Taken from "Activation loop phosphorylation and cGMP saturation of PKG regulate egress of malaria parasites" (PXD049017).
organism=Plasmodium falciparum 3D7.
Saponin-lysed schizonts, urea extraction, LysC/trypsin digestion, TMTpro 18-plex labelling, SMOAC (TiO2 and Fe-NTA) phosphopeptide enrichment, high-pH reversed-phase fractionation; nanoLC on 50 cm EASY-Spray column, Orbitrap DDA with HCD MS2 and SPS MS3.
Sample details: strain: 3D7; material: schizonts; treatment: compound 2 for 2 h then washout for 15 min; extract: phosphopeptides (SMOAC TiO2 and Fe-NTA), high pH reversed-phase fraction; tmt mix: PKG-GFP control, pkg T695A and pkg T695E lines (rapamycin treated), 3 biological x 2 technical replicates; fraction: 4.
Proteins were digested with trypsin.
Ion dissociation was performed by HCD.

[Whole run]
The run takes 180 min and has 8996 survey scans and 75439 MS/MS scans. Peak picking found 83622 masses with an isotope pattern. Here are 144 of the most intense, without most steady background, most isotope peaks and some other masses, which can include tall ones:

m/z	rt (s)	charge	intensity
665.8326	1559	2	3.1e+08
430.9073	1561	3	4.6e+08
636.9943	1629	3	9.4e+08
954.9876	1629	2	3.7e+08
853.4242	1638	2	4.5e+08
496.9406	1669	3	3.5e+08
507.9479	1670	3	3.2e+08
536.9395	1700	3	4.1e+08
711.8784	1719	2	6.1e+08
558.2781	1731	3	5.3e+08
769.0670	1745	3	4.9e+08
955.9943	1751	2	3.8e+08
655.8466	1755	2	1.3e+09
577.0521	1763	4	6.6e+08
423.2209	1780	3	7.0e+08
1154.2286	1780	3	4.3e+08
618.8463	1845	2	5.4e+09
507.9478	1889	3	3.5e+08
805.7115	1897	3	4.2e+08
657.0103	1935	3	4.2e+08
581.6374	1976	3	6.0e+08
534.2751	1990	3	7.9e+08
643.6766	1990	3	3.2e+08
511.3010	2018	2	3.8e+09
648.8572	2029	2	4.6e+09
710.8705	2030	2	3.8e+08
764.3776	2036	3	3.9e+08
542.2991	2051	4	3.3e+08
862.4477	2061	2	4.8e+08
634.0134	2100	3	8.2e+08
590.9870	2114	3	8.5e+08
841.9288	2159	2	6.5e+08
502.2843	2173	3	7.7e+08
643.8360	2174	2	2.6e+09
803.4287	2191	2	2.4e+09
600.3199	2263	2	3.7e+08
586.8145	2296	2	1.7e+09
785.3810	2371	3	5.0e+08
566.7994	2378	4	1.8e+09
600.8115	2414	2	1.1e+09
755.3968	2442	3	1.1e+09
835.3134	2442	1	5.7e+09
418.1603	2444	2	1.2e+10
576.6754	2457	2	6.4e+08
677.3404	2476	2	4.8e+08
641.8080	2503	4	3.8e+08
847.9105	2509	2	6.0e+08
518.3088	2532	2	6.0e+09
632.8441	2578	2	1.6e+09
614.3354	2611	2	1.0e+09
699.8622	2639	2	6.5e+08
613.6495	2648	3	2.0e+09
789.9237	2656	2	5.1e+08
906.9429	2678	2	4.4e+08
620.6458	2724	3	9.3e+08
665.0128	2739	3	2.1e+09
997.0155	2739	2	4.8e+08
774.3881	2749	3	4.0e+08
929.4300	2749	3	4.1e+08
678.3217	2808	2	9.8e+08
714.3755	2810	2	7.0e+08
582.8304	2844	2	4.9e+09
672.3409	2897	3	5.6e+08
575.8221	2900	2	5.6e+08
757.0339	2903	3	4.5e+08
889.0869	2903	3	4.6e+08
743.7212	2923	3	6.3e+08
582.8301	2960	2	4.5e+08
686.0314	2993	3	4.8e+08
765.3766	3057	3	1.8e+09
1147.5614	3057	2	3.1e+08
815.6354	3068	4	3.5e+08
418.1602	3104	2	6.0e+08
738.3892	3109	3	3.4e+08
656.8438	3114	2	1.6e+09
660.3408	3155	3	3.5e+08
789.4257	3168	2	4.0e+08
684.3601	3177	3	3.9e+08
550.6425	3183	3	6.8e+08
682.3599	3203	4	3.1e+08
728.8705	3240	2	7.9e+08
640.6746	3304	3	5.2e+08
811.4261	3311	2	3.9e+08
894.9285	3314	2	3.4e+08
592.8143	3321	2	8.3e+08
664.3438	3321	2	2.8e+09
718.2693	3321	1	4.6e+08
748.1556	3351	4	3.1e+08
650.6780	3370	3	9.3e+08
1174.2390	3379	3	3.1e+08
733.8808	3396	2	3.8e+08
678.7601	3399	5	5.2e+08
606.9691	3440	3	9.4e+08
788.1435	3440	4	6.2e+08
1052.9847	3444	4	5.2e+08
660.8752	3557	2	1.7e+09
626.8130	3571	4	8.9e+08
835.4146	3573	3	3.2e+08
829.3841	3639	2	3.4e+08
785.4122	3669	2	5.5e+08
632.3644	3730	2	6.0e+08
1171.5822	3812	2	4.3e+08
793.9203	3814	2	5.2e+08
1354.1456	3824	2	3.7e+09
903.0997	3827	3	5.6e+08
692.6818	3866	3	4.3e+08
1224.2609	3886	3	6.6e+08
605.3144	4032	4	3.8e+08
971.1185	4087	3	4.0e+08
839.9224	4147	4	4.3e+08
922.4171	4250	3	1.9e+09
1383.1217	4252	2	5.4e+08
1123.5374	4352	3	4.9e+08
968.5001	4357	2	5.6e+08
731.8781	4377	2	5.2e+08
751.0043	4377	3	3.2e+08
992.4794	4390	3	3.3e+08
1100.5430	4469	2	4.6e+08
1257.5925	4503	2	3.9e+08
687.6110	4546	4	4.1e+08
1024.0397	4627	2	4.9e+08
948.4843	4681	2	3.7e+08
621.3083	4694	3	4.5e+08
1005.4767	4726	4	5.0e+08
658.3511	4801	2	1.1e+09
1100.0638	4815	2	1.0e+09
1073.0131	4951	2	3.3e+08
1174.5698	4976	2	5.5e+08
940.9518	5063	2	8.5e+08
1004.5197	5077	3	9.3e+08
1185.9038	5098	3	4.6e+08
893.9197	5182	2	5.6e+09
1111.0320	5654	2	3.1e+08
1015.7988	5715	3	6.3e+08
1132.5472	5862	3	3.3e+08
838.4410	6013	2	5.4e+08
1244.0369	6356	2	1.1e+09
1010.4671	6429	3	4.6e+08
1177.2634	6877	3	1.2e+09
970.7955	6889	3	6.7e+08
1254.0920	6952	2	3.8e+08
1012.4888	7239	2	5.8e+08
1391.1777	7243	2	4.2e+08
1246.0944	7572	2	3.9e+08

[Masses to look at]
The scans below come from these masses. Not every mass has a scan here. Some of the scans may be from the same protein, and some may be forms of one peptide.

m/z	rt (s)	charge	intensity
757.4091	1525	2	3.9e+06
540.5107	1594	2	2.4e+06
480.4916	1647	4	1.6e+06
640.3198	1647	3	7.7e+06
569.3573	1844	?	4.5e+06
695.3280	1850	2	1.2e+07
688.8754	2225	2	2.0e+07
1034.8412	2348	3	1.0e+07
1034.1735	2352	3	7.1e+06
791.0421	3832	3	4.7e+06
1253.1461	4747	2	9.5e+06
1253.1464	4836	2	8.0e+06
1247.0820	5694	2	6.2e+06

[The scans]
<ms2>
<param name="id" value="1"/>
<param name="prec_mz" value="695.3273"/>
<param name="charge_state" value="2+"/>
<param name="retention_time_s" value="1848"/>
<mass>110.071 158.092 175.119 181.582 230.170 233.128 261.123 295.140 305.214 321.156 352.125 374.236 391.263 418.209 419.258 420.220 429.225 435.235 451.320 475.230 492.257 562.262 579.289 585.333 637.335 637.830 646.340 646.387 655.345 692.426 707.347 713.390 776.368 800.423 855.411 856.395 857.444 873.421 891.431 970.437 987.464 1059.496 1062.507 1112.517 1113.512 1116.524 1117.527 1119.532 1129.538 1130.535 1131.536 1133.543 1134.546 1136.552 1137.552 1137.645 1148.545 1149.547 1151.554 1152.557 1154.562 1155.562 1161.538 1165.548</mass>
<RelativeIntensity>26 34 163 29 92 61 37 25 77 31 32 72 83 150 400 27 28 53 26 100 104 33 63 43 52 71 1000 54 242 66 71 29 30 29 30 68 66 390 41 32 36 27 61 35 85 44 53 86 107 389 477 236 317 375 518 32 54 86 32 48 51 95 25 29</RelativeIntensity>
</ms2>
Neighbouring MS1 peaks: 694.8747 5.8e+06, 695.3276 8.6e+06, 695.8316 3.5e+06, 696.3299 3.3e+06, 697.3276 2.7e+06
Annotation: 646.340 is parent-H3PO4²⁺, 419.258 is b_1, 873.421 is y_8-H3PO4, 175.119 is y_1, 418.209 is y_3-NH3, 492.257 is y_4, 475.230 is y_4-NH3, 391.263 is a_1, 305.214 is intact tag, 707.347 is y_6, 857.444 is b_6-H3PO4, 579.289 is y_5, 435.235 is y_3, 585.333 is b_3-H3PO4, 158.092 is y_1-NH3, 562.262 is y_5-NH3, 321.156 is y_2-NH3, 776.368 is y_7-H3PO4, 800.423 is b_5-H3PO4, 713.390 is b_4-H3PO4
Interpretation: [+304.2071]-NPS[+79.9663]QSGPYR
Reliability: high
Source protein: Small exported membrane protein 1 (PF3D7_0702400, Q8IC43)

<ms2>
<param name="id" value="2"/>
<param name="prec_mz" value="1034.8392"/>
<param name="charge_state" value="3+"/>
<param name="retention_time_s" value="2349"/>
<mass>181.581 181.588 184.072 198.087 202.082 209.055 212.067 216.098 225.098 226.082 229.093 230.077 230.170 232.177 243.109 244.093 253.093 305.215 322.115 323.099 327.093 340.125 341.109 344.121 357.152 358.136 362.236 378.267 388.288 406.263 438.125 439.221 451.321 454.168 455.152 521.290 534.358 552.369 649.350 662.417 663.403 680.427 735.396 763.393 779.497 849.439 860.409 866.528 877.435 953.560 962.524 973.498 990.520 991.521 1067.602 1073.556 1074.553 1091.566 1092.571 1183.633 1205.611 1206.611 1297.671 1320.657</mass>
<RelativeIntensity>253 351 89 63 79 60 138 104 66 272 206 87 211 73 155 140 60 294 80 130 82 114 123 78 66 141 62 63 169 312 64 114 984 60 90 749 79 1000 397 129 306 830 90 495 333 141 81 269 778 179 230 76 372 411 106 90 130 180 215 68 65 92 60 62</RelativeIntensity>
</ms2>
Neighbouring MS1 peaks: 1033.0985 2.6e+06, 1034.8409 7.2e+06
Annotation: 552.369 is y_2, 451.321 is y_1, 680.427 is y_3, 877.435 is b_5, 521.290 is b_2, 763.393 is b_4, 991.521 is b_6 M+1, 649.350 is b_3, 990.520 is b_6, 779.497 is y_4, 406.263 is b_1, 663.403 is y_3-NH3, 305.215 is intact tag, 866.528 is y_5, 962.524 is a_6, 1092.571 is b_7 M+1, 229.093 is NN internal, 1091.566 is b_7, 953.560 is y_6, 243.109 is QN internal, 849.439 is a_5, 358.136 is DQN internal, 244.093 is DQ internal, 1074.553 is b_7-H2O M+1, 662.417 is y_3-H2O, 1067.602 is y_7, 216.098 is TN internal, 1206.611 is b_8 M+1, 735.396 is a_4, 1073.556 is b_7-H2O, 184.072 is NS-H2O internal, 230.077 is ND internal, 860.409 is b_5-NH3, 534.358 is y_2-H2O, 202.082 is NS internal, 344.121 is NND internal, 973.498 is b_6-NH3, 357.152 is QNN internal, 1205.611 is b_8, 198.087 is TN-H2O internal, 378.267 is a_1
Interpretation: [+304.2071]-TDQNNLTNNENQNNDNSSVQTK[+304.2071] at M+2
Reliability: low
Runners-up: [+304.2071]-TDQNNLTNN[+0.9840]ENQNNDNSSVQTK[+304.2071] at M+1, very low; [+304.2071]-TDQNNLTNNENQNN[+0.9840]DNSSVQTK[+304.2071] at M+1, very low; [+304.2071]-TDQNNLTNNEN[+0.9840]QNNDNSSVQTK[+304.2071] at M+1, very low
A deamidated peptide is hard to tell from a heavier isotope of the unmodified one.
Source protein: tRNA (guanine(26)-N(2))-dimethyltransferase (PF3D7_1319300, Q8IEC3)

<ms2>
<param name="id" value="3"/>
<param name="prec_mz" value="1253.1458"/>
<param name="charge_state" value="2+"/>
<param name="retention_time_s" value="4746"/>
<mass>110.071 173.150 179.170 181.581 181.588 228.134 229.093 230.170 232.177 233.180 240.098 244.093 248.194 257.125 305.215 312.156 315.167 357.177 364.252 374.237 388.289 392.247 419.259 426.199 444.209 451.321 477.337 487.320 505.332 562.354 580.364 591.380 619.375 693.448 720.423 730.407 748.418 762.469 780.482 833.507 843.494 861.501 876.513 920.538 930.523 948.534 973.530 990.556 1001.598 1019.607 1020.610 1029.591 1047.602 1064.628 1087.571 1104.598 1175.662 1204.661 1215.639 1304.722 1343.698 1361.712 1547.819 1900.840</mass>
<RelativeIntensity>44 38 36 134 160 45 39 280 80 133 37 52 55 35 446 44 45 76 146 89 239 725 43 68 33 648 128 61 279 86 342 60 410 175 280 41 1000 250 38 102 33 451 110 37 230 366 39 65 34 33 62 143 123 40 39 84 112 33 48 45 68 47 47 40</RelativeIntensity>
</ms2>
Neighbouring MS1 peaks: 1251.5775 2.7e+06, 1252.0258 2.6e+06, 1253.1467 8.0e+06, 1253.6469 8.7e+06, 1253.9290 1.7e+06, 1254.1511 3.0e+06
Annotation: 748.418 is b_4, 392.247 is b_1, 451.321 is y_1, 861.501 is b_5, 305.215 is intact tag, 619.375 is b_3, 948.534 is b_6, 580.364 is y_2, 720.423 is a_4, 505.332 is b_2, 762.469 is y_4-H3PO4, 930.523 is b_6-H2O, 693.448 is y_3, 364.252 is a_1, 1029.591 is b_7-H2O, 477.337 is a_2, 1047.602 is b_7, 1175.662 is b_8, 876.513 is y_5-H3PO4, 833.507 is a_5, 562.354 is y_2-H2O, 1104.598 is y_7-H3PO4, 357.177 is INE internal, 990.556 is y_6-H3PO4, 487.320 is b_2-H2O, 591.380 is a_3, 244.093 is NE internal, 315.167 is SVQ internal, 228.134 is IN internal, 730.407 is b_4-H2O, 229.093 is NN internal, 920.538 is a_6, 257.125 is QQ internal, 1019.607 is a_7, 444.209 is NEIS internal, 843.494 is b_5-H2O
Interpretation: [+304.2071]-SINEISVQQNNNS[+79.9663]IEK[+304.2071]
Reliability: high
Source protein: Protein transport protein Sec24B, putative (PF3D7_0405100, C0H489)

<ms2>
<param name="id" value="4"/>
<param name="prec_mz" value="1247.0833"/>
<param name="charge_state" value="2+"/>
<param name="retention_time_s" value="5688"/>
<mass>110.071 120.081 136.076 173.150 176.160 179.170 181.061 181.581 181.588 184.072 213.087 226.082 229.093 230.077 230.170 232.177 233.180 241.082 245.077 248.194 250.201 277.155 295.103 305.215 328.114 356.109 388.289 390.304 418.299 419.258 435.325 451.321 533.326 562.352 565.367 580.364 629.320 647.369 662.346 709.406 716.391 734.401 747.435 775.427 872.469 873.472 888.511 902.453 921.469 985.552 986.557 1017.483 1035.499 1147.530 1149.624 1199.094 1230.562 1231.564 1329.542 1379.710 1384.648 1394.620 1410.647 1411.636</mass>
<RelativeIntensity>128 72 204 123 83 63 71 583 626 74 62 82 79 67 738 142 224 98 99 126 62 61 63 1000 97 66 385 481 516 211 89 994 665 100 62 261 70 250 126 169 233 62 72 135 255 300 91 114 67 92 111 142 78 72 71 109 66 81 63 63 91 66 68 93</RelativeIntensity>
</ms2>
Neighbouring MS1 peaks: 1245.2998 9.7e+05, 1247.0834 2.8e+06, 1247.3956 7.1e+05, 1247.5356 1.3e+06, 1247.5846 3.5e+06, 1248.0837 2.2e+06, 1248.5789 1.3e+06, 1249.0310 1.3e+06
Annotation: 305.215 is intact tag, 451.321 is y_1, 533.326 is b_2, 418.299 is b_1, 390.304 is a_1, 580.364 is y_2, 872.469 is y_4, 647.369 is b_3, 716.391 is b_4-H3PO4, 136.076 is Imm-Y, 709.406 is y_3, 1017.483 is b_7-H3PO4, 902.453 is b_6-H3PO4, 986.557 is y_5 M+1, 562.352 is y_2-H2O, 985.552 is y_5, 1410.647 is b_10-H3PO4
Interpretation: [+304.2071]-IDNS[+79.9663]GEDETYIYEEK[+304.2071]
Reliability: low
Runners-up: [+304.2071]-IDNSGEDET[+79.9663]YIYEEK[+304.2071], low
Localization is not certain.
Source protein: tRNA (guanine(26)-N(2))-dimethyltransferase (PF3D7_1319300, Q8IEC3)

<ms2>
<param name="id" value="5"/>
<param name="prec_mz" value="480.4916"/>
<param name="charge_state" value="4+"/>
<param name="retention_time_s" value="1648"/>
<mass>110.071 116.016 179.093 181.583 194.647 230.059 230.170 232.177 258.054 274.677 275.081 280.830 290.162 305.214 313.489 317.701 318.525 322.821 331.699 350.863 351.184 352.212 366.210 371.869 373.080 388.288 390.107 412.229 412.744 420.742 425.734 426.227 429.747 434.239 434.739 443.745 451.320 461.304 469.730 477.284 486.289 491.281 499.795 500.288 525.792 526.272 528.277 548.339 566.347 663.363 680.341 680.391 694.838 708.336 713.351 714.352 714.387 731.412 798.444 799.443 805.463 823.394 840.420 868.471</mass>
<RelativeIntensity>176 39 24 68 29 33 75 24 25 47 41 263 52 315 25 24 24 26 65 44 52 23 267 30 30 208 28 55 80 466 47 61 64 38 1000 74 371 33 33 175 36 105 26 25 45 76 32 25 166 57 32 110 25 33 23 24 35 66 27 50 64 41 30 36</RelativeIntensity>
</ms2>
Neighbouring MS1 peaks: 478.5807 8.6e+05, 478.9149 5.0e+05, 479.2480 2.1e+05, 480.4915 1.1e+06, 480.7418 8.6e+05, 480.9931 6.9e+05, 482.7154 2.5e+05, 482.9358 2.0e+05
Annotation: 434.739 is b_5-H3PO4²⁺, 451.320 is y_1, 305.214 is intact tag, 366.210 is b_4-H3PO4²⁺, 110.071 is Imm-H, 566.347 is y_2, 680.391 is y_3, 491.281 is b_6-H3PO4²⁺, 731.412 is b_4-H3PO4, 331.699 is b_3²⁺, 663.363 is y_3-NH3, 274.677 is b_2²⁺, 823.394 is y_4-NH3, 275.081 is C[+57.0215]N internal, 868.471 is b_5-H3PO4, 840.420 is y_4, 390.107 is C[+57.0215]ND internal, 322.821 is b_5³⁺, 548.339 is y_2-H2O
Interpretation: [+304.2071]-SRNS[+79.9663]HIC[+57.0215]NDK[+304.2071]
Reliability: fairly high
Source protein: tRNA (guanine(26)-N(2))-dimethyltransferase (PF3D7_1319300, Q8IEC3)

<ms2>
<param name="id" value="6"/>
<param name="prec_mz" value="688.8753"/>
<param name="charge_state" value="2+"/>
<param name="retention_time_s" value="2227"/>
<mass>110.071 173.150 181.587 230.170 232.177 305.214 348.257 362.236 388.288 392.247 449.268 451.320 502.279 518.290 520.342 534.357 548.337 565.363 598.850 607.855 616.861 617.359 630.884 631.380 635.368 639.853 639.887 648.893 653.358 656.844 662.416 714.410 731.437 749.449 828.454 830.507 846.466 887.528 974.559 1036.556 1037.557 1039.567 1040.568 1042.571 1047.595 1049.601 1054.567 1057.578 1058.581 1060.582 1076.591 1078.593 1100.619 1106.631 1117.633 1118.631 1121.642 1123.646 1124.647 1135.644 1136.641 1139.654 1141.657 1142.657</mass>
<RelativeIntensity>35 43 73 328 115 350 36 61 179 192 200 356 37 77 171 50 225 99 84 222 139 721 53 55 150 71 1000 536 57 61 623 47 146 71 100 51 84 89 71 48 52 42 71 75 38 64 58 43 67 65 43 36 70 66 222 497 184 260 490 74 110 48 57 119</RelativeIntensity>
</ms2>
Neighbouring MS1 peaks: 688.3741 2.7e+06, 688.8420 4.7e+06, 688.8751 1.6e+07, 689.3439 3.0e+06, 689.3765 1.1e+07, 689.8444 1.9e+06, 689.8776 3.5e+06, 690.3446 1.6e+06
Annotation: 639.887 is parent-H3PO4²⁺, 617.359 is b_4-H3PO4, 662.416 is y_3, 451.320 is y_1, 305.214 is intact tag, 548.337 is b_3, 449.268 is b_2, 392.247 is b_1, 520.342 is a_3, 731.437 is y_4-H3PO4, 828.454 is b_6-H3PO4, 565.363 is y_2, 887.528 is y_6-H3PO4, 830.507 is y_5-H3PO4, 714.410 is b_5-H3PO4
Interpretation: [+304.2071]-SGVS[+79.9663]PNK[+304.2071]
Reliability: high
Source protein: Protein transport protein Sec24B, putative (PF3D7_0405100, C0H489)

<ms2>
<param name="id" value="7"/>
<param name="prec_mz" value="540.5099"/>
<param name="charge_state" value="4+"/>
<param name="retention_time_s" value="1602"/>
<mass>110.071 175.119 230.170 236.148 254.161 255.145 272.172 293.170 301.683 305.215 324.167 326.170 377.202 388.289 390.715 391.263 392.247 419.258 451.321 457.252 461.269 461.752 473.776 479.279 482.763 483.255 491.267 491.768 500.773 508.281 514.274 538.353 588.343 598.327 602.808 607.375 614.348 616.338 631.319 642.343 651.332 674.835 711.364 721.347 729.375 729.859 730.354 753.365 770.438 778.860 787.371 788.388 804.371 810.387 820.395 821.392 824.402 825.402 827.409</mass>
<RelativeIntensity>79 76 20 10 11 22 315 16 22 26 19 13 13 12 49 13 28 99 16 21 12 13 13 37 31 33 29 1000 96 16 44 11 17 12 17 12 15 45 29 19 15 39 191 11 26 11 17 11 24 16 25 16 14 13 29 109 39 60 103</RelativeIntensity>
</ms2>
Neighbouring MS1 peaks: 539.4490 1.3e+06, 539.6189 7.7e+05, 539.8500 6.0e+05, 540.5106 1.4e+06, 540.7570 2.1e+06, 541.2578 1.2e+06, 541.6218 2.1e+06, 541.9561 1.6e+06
Annotation: 419.258 is b_1, 110.071 is Imm-H, 175.119 is y_1, 514.274 is y_5, 674.835 is y_12²⁺, 631.319 is y_11²⁺, 305.215 is intact tag, 457.252 is y_4, 602.808 is y_10²⁺, 730.354 is y_13-NH3²⁺, 788.388 is y_7, 651.332 is y_6, 391.263 is a_1, 326.170 is y_6²⁺, 729.859 is y_13-H2O²⁺
Interpretation: [+304.2071]-NPS[+79.9663]QSGPYRHHGPQGR
Reliability: medium
Runners-up: [+304.2071]-NPSQS[+79.9663]GPYRHHGPQGR, very low
Localization is not certain.
Source protein: Small exported membrane protein 1 (PF3D7_0702400, Q8IC43)

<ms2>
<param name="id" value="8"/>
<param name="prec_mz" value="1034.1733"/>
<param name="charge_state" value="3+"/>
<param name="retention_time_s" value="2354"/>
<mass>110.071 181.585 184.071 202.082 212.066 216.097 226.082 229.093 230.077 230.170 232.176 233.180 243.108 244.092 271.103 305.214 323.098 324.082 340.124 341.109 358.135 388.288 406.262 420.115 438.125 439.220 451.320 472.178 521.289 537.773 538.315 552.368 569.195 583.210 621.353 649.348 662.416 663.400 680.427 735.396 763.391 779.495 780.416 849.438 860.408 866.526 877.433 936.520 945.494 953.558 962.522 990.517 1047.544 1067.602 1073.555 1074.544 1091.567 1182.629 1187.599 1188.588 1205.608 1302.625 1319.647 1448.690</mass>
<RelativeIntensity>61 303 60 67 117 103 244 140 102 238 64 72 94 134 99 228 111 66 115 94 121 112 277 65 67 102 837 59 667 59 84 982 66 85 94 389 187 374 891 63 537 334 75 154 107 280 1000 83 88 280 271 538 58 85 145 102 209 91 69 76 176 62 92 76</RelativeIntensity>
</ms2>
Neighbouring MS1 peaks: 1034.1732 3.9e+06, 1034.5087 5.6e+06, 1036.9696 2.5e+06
Annotation: 877.433 is b_5, 552.368 is y_2, 680.427 is y_3, 451.320 is y_1, 521.289 is b_2, 990.517 is b_6, 763.391 is b_4, 649.348 is b_3, 663.400 is y_3-NH3, 779.495 is y_4, 866.526 is y_5, 953.558 is y_6, 406.262 is b_1, 962.522 is a_6, 305.214 is intact tag, 1091.567 is b_7, 662.416 is y_3-H2O, 1205.608 is b_8, 849.438 is a_5, 1073.555 is b_7-H2O, 229.093 is NN internal, 244.092 is DQ internal, 358.135 is DQN internal, 860.408 is b_5-NH3, 216.097 is TN internal, 230.077 is ND internal, 1074.544 is b_7-NH3, 243.108 is QN internal, 621.353 is a_3, 1319.647 is b_9, 1182.629 is y_8, 1067.602 is y_7, 1188.588 is b_8-NH3, 1448.690 is b_10, 1187.599 is b_8-H2O, 202.082 is NS internal, 735.396 is a_4, 1302.625 is b_9-NH3, 184.071 is NS-H2O internal, 472.178 is DQNN internal
Interpretation: [+304.2071]-TDQNNLTNNENQNNDNSSVQTK[+304.2071]
Reliability: high
Source protein: tRNA (guanine(26)-N(2))-dimethyltransferase (PF3D7_1319300, Q8IEC3)

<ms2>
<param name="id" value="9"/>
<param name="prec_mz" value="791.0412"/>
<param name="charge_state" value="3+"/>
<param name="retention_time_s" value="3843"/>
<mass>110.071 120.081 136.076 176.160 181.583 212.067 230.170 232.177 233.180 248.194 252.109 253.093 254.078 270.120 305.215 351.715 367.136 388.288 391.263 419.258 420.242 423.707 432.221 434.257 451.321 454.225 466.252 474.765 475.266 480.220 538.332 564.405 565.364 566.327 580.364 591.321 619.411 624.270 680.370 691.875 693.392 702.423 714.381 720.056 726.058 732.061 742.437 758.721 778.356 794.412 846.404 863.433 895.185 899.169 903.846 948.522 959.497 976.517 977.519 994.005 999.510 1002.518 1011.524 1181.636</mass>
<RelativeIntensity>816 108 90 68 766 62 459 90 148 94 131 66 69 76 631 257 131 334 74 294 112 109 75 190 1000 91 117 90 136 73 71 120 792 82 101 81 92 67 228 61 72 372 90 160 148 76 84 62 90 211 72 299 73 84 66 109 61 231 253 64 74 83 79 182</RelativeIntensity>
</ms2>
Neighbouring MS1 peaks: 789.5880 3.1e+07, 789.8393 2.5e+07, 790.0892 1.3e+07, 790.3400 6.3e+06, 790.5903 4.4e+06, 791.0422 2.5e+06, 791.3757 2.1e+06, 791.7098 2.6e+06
Annotation: 451.321 is y_1, 110.071 is Imm-H, 565.364 is y_2, 305.215 is intact tag, 702.423 is y_3, 863.433 is b_5-H3PO4, 419.258 is b_1, 351.715 is y_3²⁺, 977.519 is b_6-H3PO4 M+1, 976.517 is b_6-H3PO4, 680.370 is b_3, 794.412 is b_4, 252.109 is HN internal, 120.081 is Imm-F, 566.327 is b_2, 391.263 is a_1, 538.332 is a_2
Interpretation: [+304.2071]-NFNNS[+79.9663]ISS[+79.9663]NNLHNK[+304.2071]
Reliability: low
Runners-up: [+304.2071]-NFNNS[+79.9663]IS[+79.9663]SNNLHNK[+304.2071], low
Localization is not certain.
Source protein: Asparagine-rich protein (PF3D7_0410800, Q9U0I0)

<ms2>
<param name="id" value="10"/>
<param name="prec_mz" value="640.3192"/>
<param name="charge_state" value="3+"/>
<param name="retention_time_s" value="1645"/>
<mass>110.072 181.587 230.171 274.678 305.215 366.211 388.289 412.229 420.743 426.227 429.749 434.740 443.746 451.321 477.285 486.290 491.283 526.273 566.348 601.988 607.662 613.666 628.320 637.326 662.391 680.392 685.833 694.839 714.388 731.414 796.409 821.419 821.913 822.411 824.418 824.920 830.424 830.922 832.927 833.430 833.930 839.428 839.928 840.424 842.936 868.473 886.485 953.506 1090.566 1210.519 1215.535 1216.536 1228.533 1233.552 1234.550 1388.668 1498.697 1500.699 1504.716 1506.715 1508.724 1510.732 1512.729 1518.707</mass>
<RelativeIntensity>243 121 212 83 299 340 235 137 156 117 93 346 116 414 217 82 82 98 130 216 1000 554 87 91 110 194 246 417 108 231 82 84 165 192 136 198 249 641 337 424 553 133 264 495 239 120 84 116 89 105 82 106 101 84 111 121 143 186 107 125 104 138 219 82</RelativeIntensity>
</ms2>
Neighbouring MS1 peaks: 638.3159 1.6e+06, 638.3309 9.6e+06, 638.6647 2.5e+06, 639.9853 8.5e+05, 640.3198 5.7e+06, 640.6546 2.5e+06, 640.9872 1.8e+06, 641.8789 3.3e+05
The same neutral mass as scan 5, in a different charge state and at about the same time. The peaks in common include that scan's b_2²⁺, y_1, y_2, y_3 and y_4.
Annotation: 607.662 is parent-H3PO4³⁺, 840.424 is y_4, 451.321 is y_1, 434.740 is b_5-H3PO4²⁺, 366.211 is b_4-H3PO4²⁺, 305.215 is intact tag, 685.833 is b_9-H3PO4²⁺, 110.072 is Imm-H, 731.414 is b_4-H3PO4, 680.392 is y_3, 822.411 is y_4-H2O, 566.348 is y_2, 868.473 is b_5-H3PO4, 953.506 is y_5, 662.391 is b_3, 637.326 is y_8-H3PO4²⁺, 1090.566 is y_6, 628.320 is b_8-H3PO4²⁺, 274.678 is b_2²⁺, 491.283 is b_6-H3PO4²⁺
Interpretation: [+304.2071]-SRNS[+79.9663]HIC[+57.0215]NDK[+304.2071]
Reliability: high
Source protein: tRNA (guanine(26)-N(2))-dimethyltransferase (PF3D7_1319300, Q8IEC3)

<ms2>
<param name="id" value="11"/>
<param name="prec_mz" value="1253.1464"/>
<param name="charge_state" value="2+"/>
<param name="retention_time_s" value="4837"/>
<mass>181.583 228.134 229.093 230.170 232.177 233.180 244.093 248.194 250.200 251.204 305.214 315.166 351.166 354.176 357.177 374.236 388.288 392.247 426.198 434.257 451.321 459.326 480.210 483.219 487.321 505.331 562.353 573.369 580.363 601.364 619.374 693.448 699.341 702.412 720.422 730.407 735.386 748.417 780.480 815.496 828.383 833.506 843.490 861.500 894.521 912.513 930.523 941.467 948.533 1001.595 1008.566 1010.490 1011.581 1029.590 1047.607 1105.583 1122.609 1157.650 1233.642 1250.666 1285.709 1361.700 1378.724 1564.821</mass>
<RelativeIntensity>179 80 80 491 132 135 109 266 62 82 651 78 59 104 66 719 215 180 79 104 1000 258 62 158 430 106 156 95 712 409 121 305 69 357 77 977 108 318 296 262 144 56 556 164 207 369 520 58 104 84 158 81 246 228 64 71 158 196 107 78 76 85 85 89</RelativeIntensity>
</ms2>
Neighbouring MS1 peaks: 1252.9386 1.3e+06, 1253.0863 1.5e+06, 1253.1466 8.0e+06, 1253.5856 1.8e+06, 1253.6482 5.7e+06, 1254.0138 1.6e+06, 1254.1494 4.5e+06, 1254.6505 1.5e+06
The same precursor as scan 3, but 2 min later. A modification may sit on another residue here, which would move the fragments between the two sites. Shared peaks include that scan's y_1, y_2 and y_3.
Annotation: 451.321 is y_1, 730.407 is b_4-H3PO4, 580.363 is y_2, 305.214 is intact tag, 843.490 is b_5-H3PO4, 930.523 is b_6-H3PO4, 487.321 is b_2-H3PO4, 601.364 is b_3-H3PO4, 693.448 is y_3, 780.480 is y_4, 1029.590 is b_7-H3PO4, 894.521 is y_5, 1157.650 is b_8-H3PO4, 1008.566 is y_6, 1122.609 is y_7, 562.353 is y_2-H2O, 828.383 is b_4, 244.093 is NE internal, 1233.642 is y_8-NH3, 1564.821 is y_11, 1361.700 is y_9-NH3, 1378.724 is y_9, 1010.490 is b_6-H2O, 228.134 is IN internal, 229.093 is NN internal, 1250.666 is y_8, 315.166 is SVQ internal, 1285.709 is b_9-H3PO4, 1105.583 is y_7-NH3, 699.341 is b_3, 357.177 is INE internal, 941.467 is b_5
Interpretation: [+304.2071]-S[+79.9663]INEISVQQNNNSIEK[+304.2071]
Reliability: high
Source protein: Protein transport protein Sec24B, putative (PF3D7_0405100, C0H489)

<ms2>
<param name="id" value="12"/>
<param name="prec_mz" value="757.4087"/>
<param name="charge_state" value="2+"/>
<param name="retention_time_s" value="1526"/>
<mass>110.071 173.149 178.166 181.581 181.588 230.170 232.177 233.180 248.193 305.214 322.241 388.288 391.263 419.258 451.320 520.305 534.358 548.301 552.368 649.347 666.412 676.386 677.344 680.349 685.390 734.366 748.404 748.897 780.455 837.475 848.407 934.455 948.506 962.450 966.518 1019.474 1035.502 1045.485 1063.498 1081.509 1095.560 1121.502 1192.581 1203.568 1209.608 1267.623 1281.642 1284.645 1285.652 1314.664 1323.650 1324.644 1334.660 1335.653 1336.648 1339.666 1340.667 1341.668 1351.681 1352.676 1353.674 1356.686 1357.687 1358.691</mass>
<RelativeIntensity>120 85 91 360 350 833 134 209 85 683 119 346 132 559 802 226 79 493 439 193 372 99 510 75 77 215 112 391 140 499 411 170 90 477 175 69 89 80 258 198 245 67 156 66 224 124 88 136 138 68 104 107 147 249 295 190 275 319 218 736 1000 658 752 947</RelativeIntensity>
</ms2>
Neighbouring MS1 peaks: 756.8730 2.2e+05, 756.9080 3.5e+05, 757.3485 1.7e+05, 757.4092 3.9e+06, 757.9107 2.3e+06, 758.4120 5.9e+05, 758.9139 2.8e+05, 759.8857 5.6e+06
Annotation: 451.320 is y_1, 305.214 is intact tag, 419.258 is b_1, 677.344 is b_3, 837.475 is y_5, 548.301 is b_2, 962.450 is b_6, 552.368 is y_2, 848.407 is b_5, 748.897 is parent-NH3²⁺, 666.412 is y_3, 1063.498 is b_7, 1095.560 is y_7, 520.305 is a_2, 734.366 is b_4, 649.347 is a_3, 966.518 is y_6, 934.455 is a_6, 780.455 is y_4, 391.263 is a_1, 748.404 is parent-H2O²⁺, 948.506 is y_6-H2O, 1035.502 is a_7, 1045.485 is b_7-H2O, 534.358 is y_2-H2O
Interpretation: [+304.2071]-NEEGNNTK[+304.2071]
Reliability: high
Source protein: tRNA (guanine(26)-N(2))-dimethyltransferase (PF3D7_1319300, Q8IEC3)

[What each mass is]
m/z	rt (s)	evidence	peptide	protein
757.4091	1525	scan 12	[+304.2071]-NEEGNNTK[+304.2071]	tRNA (guanine(26)-N(2))-dimethyltransferase (Q8IEC3)
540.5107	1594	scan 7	[+304.2071]-NPS[+79.9663]QSGPYRHHGPQGR (site uncertain)	Small exported membrane protein 1 (Q8IC43)
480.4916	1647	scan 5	[+304.2071]-SRNS[+79.9663]HIC[+57.0215]NDK[+304.2071]	tRNA (guanine(26)-N(2))-dimethyltransferase (Q8IEC3)
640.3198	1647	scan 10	[+304.2071]-SRNS[+79.9663]HIC[+57.0215]NDK[+304.2071]	tRNA (guanine(26)-N(2))-dimethyltransferase (Q8IEC3)
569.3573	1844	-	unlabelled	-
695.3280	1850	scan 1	[+304.2071]-NPS[+79.9663]QSGPYR	Small exported membrane protein 1 (Q8IC43)
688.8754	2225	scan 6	[+304.2071]-SGVS[+79.9663]PNK[+304.2071]	Protein transport protein Sec24B, putative (C0H489)
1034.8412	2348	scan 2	[+304.2071]-TDQNNLTNNENQNNDNSSVQTK[+304.2071] at M+2 (uncertain)	tRNA (guanine(26)-N(2))-dimethyltransferase (Q8IEC3)
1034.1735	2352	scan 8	[+304.2071]-TDQNNLTNNENQNNDNSSVQTK[+304.2071]	tRNA (guanine(26)-N(2))-dimethyltransferase (Q8IEC3)
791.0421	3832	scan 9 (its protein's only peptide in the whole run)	[+304.2071]-NFNNS[+79.9663]ISS[+79.9663]NNLHNK[+304.2071] (site uncertain)	Asparagine-rich protein (Q9U0I0) (rests on one peptide)
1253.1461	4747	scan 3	[+304.2071]-SINEISVQQNNNS[+79.9663]IEK[+304.2071]	Protein transport protein Sec24B, putative (C0H489)
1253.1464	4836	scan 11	[+304.2071]-S[+79.9663]INEISVQQNNNSIEK[+304.2071]	Protein transport protein Sec24B, putative (C0H489)
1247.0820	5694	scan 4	[+304.2071]-IDNS[+79.9663]GEDETYIYEEK[+304.2071] (site uncertain)	tRNA (guanine(26)-N(2))-dimethyltransferase (Q8IEC3)

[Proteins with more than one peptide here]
- Scans 1 and 7: 2 peptides of Small exported membrane protein 1 (PF3D7_0702400, Q8IC43). These scans cover residues 29-44 of its 123 residues.
- Scans 2, 4, 5, 8, 10 and 12: 4 peptides of tRNA (guanine(26)-N(2))-dimethyltransferase (PF3D7_1319300, Q8IEC3). These scans cover residues 26-43, 252-266 and 717-738 of its 804 residues.
- Scans 3, 6 and 11: 2 peptides of Protein transport protein Sec24B, putative (PF3D7_0405100, C0H489). These scans cover residues 288-303 and 687-693 of its 1350 residues.